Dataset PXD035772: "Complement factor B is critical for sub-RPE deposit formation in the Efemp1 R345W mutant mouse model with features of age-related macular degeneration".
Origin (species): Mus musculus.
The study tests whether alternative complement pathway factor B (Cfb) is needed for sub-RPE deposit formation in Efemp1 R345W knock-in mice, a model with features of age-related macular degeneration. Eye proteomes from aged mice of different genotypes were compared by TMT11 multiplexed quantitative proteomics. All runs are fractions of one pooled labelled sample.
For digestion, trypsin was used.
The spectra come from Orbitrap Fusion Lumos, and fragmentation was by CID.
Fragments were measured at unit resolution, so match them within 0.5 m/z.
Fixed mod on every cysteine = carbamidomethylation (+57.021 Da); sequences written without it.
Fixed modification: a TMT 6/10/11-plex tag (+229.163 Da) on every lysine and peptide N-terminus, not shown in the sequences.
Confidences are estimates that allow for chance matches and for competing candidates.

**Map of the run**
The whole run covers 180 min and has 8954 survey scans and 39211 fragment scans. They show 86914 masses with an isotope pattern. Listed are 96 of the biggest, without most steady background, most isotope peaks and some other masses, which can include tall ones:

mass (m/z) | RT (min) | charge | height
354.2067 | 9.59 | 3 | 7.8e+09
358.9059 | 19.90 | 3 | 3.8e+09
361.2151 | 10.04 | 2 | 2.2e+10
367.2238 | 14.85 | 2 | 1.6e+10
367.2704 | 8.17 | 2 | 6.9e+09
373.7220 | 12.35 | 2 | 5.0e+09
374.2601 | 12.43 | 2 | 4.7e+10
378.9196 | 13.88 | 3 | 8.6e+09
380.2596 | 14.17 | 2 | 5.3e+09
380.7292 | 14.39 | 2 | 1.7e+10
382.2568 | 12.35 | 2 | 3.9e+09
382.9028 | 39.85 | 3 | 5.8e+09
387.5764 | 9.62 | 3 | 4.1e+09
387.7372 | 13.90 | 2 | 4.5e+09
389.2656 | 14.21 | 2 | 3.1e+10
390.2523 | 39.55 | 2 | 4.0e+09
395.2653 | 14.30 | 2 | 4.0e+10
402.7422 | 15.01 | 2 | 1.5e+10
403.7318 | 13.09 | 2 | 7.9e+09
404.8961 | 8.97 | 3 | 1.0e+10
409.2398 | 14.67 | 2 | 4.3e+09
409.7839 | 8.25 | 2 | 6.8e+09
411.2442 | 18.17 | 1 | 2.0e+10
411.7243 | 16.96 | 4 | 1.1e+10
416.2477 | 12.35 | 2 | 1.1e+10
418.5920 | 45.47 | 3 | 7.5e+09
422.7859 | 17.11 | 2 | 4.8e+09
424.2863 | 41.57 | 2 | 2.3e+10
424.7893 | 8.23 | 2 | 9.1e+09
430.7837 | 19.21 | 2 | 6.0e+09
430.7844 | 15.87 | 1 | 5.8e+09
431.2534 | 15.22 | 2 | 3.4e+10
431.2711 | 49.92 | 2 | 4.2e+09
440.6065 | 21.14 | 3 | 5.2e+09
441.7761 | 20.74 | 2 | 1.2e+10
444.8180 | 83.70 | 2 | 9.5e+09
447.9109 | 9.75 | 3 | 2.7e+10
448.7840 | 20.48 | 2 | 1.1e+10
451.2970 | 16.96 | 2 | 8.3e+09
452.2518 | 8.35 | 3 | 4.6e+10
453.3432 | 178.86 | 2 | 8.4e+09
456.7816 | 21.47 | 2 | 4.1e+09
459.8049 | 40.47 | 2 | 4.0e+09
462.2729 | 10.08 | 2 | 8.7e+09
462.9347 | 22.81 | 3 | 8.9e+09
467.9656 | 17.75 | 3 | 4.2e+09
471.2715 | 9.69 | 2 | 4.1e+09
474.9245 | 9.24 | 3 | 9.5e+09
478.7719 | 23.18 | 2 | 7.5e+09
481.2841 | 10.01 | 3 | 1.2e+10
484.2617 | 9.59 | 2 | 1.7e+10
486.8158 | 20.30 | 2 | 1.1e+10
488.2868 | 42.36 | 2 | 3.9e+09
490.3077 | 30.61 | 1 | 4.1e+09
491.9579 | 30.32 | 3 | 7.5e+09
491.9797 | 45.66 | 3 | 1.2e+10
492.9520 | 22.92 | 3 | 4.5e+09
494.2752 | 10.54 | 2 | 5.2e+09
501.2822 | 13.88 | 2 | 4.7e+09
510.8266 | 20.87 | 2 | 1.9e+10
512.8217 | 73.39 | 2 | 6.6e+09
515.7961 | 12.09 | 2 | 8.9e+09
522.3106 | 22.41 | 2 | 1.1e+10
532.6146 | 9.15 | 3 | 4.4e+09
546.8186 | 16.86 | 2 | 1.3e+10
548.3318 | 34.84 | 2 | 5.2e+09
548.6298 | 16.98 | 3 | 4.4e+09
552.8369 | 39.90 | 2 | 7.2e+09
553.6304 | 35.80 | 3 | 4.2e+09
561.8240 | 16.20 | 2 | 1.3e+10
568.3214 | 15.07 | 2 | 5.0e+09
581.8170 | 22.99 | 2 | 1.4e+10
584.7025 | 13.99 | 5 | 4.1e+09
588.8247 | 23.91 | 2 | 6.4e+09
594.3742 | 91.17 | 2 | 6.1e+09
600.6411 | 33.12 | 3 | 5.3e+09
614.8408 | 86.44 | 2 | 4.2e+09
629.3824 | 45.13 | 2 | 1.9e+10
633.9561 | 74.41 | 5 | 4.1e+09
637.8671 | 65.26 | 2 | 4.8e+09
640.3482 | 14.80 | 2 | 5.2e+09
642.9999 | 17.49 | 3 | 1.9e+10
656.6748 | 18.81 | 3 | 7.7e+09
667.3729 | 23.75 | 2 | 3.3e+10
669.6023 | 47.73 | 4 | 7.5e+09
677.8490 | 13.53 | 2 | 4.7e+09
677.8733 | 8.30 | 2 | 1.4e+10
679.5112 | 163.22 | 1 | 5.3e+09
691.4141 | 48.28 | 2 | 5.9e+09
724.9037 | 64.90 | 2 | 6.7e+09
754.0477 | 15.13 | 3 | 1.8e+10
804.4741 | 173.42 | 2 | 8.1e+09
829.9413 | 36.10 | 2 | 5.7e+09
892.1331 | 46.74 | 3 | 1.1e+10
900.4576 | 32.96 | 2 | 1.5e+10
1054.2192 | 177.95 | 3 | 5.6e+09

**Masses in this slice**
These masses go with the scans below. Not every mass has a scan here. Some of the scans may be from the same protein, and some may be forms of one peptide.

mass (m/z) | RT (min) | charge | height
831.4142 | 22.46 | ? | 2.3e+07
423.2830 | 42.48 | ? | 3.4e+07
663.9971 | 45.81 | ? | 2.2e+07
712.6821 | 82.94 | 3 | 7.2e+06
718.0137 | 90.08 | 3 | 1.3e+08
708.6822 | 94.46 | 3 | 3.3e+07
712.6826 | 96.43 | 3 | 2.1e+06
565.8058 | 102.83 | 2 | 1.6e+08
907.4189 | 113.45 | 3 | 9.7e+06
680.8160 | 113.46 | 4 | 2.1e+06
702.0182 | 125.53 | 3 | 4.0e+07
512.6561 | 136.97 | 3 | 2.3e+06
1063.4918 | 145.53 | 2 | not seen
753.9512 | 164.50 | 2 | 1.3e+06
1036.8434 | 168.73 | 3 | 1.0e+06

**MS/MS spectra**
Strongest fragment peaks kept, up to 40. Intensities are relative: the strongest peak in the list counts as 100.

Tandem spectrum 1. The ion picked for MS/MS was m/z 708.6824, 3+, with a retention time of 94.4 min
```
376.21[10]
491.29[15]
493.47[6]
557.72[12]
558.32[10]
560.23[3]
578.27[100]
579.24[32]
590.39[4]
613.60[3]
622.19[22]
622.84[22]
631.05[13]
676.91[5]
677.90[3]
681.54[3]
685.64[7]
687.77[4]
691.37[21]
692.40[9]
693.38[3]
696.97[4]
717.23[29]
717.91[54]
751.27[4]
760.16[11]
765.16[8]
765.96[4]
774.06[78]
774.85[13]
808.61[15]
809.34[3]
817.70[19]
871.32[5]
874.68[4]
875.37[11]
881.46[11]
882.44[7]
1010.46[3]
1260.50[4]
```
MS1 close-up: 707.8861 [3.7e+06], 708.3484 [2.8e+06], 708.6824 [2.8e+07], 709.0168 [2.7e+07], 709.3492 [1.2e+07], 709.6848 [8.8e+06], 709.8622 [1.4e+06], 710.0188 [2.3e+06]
Possible sequences:
  M(ox)HEDINEEW(kyn)ISDK | moderate
  MH(ox)EDINEEW(kyn)ISDK | very low
These differ only in where the modification sits.
Protein: NADH-ubiquinone oxidoreductase 75 kDa subunit, mitochondrial (Ndufs1, Q91VD9)
Assigned peaks, assuming the first:
mz,ion
376.21,y1
491.29,y2
493.47,b6^2+
557.72,b7^2+
560.23,y3-H2O
578.27,y3
579.24,y3 13C
622.19,b8^2+
691.37,y4
692.40,y4 13C
717.23,b9^2+
765.16,b10-H2O^2+ or b10-NH3^2+
774.06,b10^2+
808.61,b11-H2O^2+
817.70,b11^2+
871.32,b5
875.37,b12^2+
881.46,y5
882.44,y5 13C
1010.46,y6

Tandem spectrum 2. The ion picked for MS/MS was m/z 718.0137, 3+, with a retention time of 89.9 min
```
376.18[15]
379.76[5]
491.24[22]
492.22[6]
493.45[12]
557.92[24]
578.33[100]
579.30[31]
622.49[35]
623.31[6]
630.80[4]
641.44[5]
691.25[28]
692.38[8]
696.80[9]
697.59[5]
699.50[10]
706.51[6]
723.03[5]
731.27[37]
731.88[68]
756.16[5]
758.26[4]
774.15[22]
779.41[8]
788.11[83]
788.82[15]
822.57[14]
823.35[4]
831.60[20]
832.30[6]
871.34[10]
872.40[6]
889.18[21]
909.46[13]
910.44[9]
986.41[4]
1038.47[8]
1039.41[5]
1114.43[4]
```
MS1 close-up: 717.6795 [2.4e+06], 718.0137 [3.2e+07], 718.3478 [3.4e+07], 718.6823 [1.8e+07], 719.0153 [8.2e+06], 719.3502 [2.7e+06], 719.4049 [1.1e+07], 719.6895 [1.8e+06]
Possible sequences:
  M(ox)HEDINEEW(diox)ISDK | high
Protein: NADH-ubiquinone oxidoreductase 75 kDa subunit, mitochondrial (Ndufs1, Q91VD9)
Assigned peaks:
mz,ion
376.18,y1
379.76,b4^2+
491.24,y2
492.22,y2 13C
493.45,b6^2+
557.92,b7^2+
578.33,y3
579.30,y3 13C
622.49,b8^2+
641.44,y8^2+
691.25,y4
692.38,y4 13C
731.27,b9^2+
758.26,b4
788.11,b10^2+
822.57,b11-H2O^2+
831.60,b11^2+
871.34,b5
872.40,b5 13C
889.18,b12^2+
909.46,y5
910.44,y5 13C
1038.47,y6
1039.41,y6 13C
1114.43,b7

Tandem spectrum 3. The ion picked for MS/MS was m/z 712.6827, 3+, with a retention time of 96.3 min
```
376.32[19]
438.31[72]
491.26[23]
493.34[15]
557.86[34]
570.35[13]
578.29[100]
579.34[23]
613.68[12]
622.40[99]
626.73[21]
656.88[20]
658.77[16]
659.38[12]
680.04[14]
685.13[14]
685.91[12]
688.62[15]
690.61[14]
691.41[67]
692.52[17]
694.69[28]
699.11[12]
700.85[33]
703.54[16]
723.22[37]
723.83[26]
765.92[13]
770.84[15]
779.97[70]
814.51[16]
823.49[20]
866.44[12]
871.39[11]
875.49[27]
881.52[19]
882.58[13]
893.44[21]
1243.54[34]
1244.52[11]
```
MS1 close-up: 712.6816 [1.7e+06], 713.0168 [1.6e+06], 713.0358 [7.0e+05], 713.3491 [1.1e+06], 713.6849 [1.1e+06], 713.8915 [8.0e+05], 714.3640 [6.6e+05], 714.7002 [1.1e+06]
Relative to scan 2, the neutral mass is about 15.99 Da lighter. The peaks in common include that scan's b5, b6^2+, b7^2+, b8^2+, y1, y2, y3 and y4. Moved by the same mass, divided by the ion's charge: scan 2's b9^2+ to 723.22, b10^2+ to 779.97, b11^2+ to 823.49, y5 to 893.44.
Possible sequences:
  M(ox)HEDINEEW(ox)ISDK | high
Protein: NADH-ubiquinone oxidoreductase 75 kDa subunit, mitochondrial (Ndufs1, Q91VD9)
Assigned peaks:
mz,ion
376.32,y1
491.26,y2
493.34,b6^2+
557.86,b7^2+
578.29,y3
579.34,y3 13C
622.40,b8^2+
691.41,y4
692.52,y4 13C
723.22,b9^2+
770.84,b10-H2O^2+
779.97,b10^2+
814.51,b11-H2O^2+
823.49,b11^2+
871.39,b5
875.49,y5-H2O
893.44,y5
1243.54,b8
1244.52,b8 13C

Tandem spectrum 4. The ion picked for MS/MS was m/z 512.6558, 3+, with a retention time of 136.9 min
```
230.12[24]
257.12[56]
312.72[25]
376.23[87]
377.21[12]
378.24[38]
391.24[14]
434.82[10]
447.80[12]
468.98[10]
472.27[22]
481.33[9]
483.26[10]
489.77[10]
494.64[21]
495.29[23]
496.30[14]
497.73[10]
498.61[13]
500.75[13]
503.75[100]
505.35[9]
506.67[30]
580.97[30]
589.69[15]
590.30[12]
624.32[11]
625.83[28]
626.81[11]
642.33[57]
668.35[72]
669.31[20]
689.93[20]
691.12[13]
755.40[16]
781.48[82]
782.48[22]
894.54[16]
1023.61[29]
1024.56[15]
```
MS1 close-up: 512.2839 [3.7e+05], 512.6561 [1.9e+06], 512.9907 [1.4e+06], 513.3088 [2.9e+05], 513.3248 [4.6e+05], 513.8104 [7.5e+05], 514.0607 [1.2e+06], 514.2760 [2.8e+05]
Possible sequences:
  EIPVILEHK | very high
Protein: Desmocollin-3 (Dsc3, P55850)
Assigned peaks:
mz,ion
257.12,y2^2+
376.23,y1
377.21,y1 13C
378.24,y4^2+
391.24,b5^2+
434.82,y5^2+
447.80,b6^2+
472.27,b2
495.29,y2-H2O
506.67,precursor-H2O^3+
580.97,b8^2+
589.69,y8^2+
624.32,y3-H2O
642.33,y3
668.35,b4
669.31,b4 13C
755.40,y4
781.48,b5
782.48,b5 13C
894.54,b6
1023.61,b7
1024.56,b7 13C

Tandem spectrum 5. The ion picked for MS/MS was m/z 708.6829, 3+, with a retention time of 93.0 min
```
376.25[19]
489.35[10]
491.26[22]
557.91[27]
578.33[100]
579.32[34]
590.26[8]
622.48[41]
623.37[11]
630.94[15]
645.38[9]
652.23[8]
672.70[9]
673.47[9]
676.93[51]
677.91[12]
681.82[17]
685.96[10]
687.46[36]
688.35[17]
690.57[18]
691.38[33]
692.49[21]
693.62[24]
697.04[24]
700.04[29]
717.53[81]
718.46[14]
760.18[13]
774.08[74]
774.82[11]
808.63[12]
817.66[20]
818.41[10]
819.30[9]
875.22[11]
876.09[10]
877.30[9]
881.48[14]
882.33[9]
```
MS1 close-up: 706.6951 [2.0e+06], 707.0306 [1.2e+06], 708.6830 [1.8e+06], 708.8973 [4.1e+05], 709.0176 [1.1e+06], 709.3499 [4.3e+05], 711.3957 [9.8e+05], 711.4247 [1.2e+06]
Relative to scan 3, the neutral mass is about 12.00 Da lighter. Recurring here: scan 3's b7^2+, b8^2+, y1, y2, y3 and y4. Moved by the same mass, divided by the ion's charge: that scan's b9^2+ to 717.53, b10^2+ to 774.08, b11^2+ to 817.66, y5 to 881.48.
Possible sequences:
  M(ox)HEDINEEW(kyn)ISDK | moderate
  MH(ox)EDINEEW(kyn)ISDK | very low
These differ only in where the modification sits.
Protein: NADH-ubiquinone oxidoreductase 75 kDa subunit, mitochondrial (Ndufs1, Q91VD9)
Assigned peaks, assuming the first:
mz,ion
376.25,y1
491.26,y2
557.91,b7^2+
578.33,y3
579.32,y3 13C
622.48,b8^2+
691.38,y4
717.53,b9^2+
774.08,b10^2+
817.66,b11^2+
881.48,y5
882.33,y5 13C

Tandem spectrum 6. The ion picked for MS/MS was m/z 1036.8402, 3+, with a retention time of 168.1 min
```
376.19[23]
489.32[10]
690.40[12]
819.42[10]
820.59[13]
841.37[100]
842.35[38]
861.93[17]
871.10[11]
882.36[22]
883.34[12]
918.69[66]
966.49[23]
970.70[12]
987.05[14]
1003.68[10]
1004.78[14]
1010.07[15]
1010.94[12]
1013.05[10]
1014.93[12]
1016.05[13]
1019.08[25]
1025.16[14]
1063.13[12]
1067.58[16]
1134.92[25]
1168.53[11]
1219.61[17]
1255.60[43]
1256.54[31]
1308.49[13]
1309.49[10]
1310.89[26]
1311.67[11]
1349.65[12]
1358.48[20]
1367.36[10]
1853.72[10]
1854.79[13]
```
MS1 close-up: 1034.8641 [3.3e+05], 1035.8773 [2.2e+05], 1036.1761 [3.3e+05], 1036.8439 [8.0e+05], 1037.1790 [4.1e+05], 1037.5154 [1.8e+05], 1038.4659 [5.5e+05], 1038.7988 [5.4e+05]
Possible sequences:
  DFM(ox)TTPPCITTETISTTM(ox)ENSLK | very high
Protein: Erythrocyte membrane protein band 4.1 like 1 (Epb41l1, E9PV14)
Assigned peaks:
mz,ion
376.19,y1
489.32,y2
690.40,y4
819.42,y5
820.59,b12^2+
841.37,b5
842.35,b5 13C
861.93,b13-H2O^2+
871.10,b13^2+
918.69,b14-H2O^2+
966.49,y6
1063.13,b17-H2O^2+
1067.58,y7
1134.92,y18^2+
1168.53,y8
1255.60,y9
1256.54,y9 13C
1308.49,b9
1309.49,b9 13C
1310.89,b21^2+
1367.36,b22^2+
1853.72,b14
1854.79,b14 13C

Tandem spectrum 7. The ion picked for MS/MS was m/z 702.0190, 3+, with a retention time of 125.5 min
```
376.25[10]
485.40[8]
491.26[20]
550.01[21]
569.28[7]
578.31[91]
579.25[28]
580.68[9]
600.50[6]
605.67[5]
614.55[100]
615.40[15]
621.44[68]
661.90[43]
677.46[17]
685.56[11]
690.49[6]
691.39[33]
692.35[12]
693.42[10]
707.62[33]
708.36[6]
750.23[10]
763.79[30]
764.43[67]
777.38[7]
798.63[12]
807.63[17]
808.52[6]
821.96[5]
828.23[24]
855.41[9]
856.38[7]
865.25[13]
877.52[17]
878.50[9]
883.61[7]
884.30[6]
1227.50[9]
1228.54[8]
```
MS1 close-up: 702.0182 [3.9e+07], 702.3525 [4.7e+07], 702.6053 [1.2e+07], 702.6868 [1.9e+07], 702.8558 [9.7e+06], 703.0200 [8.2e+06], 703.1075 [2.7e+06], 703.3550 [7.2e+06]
Against scan 3, this peptide measures about 31.99 Da lighter. The peaks in common include that scan's y1, y2, y3 and y4. Shifted by that mass, divided by the ion's charge: scan 3's b9^2+ to 707.62, b10^2+ to 763.79, b11^2+ to 807.63.
Possible sequences:
  MHEDINEEWISDK | very high
Protein: NADH-ubiquinone oxidoreductase 75 kDa subunit, mitochondrial (Ndufs1, Q91VD9)
Assigned peaks:
mz,ion
376.25,y1
485.40,b6^2+
491.26,y2
550.01,b7^2+
578.31,y3
579.25,y3 13C
614.55,b8^2+
691.39,y4
692.35,y4 13C
707.62,b9^2+
763.79,b10^2+
798.63,b11-H2O^2+
807.63,b11^2+
855.41,b5
865.25,b12^2+
877.52,y5
878.50,y5 13C
1227.50,b8
1228.54,b8 13C

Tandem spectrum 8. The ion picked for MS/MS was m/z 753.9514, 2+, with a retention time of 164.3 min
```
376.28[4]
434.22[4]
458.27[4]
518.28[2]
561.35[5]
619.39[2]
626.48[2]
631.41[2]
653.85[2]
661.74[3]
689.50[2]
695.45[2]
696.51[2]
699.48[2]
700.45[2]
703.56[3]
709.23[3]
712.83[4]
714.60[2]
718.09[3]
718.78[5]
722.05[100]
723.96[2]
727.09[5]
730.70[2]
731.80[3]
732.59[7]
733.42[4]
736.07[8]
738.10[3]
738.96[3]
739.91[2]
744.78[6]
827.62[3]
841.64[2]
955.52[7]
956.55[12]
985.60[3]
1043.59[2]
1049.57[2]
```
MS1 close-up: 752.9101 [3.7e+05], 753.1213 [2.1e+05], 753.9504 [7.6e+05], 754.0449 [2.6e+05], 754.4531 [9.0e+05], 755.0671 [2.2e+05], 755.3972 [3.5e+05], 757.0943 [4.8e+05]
Possible sequences:
  LDAM(ox)SLLAAK | high
Protein: Nebulin-related-anchoring protein (Nrap, Q80XB4)
Assigned peaks:
mz,ion
376.28,y1
458.27,b2
518.28,y3
631.41,y4
1049.57,y8

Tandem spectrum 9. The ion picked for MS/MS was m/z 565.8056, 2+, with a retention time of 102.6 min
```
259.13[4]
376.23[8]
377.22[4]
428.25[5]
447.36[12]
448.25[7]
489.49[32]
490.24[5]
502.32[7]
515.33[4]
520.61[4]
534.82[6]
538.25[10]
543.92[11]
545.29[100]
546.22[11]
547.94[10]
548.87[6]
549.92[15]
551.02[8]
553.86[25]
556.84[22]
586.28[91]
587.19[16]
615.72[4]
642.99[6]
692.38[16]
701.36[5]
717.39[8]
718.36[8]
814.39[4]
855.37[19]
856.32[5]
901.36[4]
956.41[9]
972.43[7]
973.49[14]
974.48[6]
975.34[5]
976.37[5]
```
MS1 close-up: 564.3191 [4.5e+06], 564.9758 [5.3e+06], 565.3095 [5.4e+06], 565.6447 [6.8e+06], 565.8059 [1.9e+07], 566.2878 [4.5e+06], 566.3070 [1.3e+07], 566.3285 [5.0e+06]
Possible sequences:
  SLDFYTR | very high
Protein: Lactoylglutathione lyase (Glo1, Q9CPU0)
Assigned peaks:
mz,ion
259.13,y2-NH3
545.29,b3
546.22,b3 13C
556.84,precursor-H2O^2+
586.28,y4
587.19,y4 13C
692.38,b4
701.36,y5
814.39,y6
855.37,b5
856.32,b5 13C
956.41,b6

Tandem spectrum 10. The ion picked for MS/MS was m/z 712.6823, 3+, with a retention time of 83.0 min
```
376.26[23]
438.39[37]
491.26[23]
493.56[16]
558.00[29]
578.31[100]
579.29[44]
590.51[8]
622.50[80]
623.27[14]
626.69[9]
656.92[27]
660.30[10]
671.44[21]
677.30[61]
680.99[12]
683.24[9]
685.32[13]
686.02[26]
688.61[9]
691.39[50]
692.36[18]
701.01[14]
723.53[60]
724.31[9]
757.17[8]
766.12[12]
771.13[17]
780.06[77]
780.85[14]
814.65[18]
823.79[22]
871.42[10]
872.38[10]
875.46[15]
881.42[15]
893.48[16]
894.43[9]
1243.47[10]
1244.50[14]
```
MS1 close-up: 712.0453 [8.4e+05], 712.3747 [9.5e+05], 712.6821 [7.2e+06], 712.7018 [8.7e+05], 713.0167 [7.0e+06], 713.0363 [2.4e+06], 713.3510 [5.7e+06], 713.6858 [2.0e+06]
Same precursor as scan 3, but 13 min earlier. Shared peaks include that scan's b9^2+, b10^2+, b11^2+, y1, y2, y3, y4 and y5.
Possible sequences:
  M(ox)HEDINEEW(ox)ISDK | high
Protein: NADH-ubiquinone oxidoreductase 75 kDa subunit, mitochondrial (Ndufs1, Q91VD9)
Assigned peaks:
mz,ion
376.26,y1
491.26,y2
493.56,b6^2+
558.00,b7^2+
578.31,y3
579.29,y3 13C
622.50,b8^2+
680.99,y9-H2O^2+
691.39,y4
692.36,y4 13C
723.53,b9^2+
780.06,b10^2+
823.79,b11^2+
871.42,b5
875.46,y5-H2O
893.48,y5
894.43,y5 13C
1243.47,b8

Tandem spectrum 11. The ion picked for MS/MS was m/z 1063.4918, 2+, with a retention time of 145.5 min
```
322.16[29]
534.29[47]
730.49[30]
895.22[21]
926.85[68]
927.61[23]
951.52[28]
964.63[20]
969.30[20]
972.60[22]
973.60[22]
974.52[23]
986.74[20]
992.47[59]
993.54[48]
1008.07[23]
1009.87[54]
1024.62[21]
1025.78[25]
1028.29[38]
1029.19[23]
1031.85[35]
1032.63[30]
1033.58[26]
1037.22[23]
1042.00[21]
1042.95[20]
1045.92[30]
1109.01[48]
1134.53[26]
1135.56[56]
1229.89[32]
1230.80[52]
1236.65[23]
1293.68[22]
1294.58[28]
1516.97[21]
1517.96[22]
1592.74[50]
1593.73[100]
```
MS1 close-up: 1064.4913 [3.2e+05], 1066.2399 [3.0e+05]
Possible sequences:
  ECLSSADGIMPSDPDFR | high
Protein: Desmocollin-3 (Dsc3, P55850)
Assigned peaks:
mz,ion
322.16,y2
534.29,y4
964.63,y8 or a7
974.52,b7-H2O
992.47,b7
1134.53,y10
1293.68,b10
1592.74,b13

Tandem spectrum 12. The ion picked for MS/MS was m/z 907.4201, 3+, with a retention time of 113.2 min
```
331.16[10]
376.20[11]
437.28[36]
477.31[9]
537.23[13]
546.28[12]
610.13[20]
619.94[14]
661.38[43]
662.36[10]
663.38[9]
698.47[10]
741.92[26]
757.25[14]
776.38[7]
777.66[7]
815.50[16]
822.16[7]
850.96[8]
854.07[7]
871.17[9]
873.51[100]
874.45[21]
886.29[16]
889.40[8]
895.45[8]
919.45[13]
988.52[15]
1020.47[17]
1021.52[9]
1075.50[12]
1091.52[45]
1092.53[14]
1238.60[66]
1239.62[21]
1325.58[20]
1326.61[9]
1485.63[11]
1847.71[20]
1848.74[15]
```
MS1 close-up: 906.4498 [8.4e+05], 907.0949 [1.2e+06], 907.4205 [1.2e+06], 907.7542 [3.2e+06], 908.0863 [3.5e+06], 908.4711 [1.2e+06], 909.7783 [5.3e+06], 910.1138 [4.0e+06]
Possible sequences:
  SSGLTDETAFSCCSDPDPSTK | very high
Protein: Lactoylglutathione lyase (Glo1, Q9CPU0)
Assigned peaks:
mz,ion
331.16,y4^2+
376.20,y1 or a2
437.28,y6^2+
477.31,y2
619.94,b10^2+
661.38,y4
662.36,y4 13C
698.47,y10^2+
741.92,y11^2+
776.38,y5
815.50,y12^2+
850.96,y13^2+
873.51,y6
874.45,y6 13C
919.45,b7
988.52,y7
1020.47,b8
1021.52,b8 13C
1075.50,y8
1091.52,b9
1092.53,b9 13C
1238.60,b10
1239.62,b10 13C
1325.58,b11
1326.61,b11 13C
1485.63,b12
1847.71,b15
1848.74,b15 13C

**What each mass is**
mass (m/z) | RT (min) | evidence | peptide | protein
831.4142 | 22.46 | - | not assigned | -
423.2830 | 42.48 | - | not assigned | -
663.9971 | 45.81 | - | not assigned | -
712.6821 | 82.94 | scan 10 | M(ox)HEDINEEW(ox)ISDK | Ndufs1
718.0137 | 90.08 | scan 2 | M(ox)HEDINEEW(diox)ISDK | Ndufs1
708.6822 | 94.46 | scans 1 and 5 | M(ox)HEDINEEW(kyn)ISDK (site uncertain) | Ndufs1
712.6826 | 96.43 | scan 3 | M(ox)HEDINEEW(ox)ISDK | Ndufs1
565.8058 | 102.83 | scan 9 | SLDFYTR | Glo1
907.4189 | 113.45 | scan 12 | SSGLTDETAFSCCSDPDPSTK | Glo1
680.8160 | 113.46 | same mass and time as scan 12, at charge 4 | SSGLTDETAFSCCSDPDPSTK | Glo1
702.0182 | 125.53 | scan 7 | MHEDINEEWISDK | Ndufs1
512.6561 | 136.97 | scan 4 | EIPVILEHK | Dsc3
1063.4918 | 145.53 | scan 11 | ECLSSADGIMPSDPDFR | Dsc3
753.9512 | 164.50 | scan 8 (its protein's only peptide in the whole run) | LDAM(ox)SLLAAK | Nrap (rests on one peptide)
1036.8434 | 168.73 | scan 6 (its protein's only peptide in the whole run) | DFM(ox)TTPPCITTETISTTM(ox)ENSLK | Epb41l1 (rests on one peptide)

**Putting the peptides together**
- Scans 4 and 11: 2 peptides of Desmocollin-3 (Dsc3, P55850). These scans cover residues 56-72 and 108-116 of its 896 residues.
- Scans 9 and 12: 2 peptides of Lactoylglutathione lyase (Glo1, Q9CPU0). These scans cover residues 8-28 and 45-51 of its 184 residues.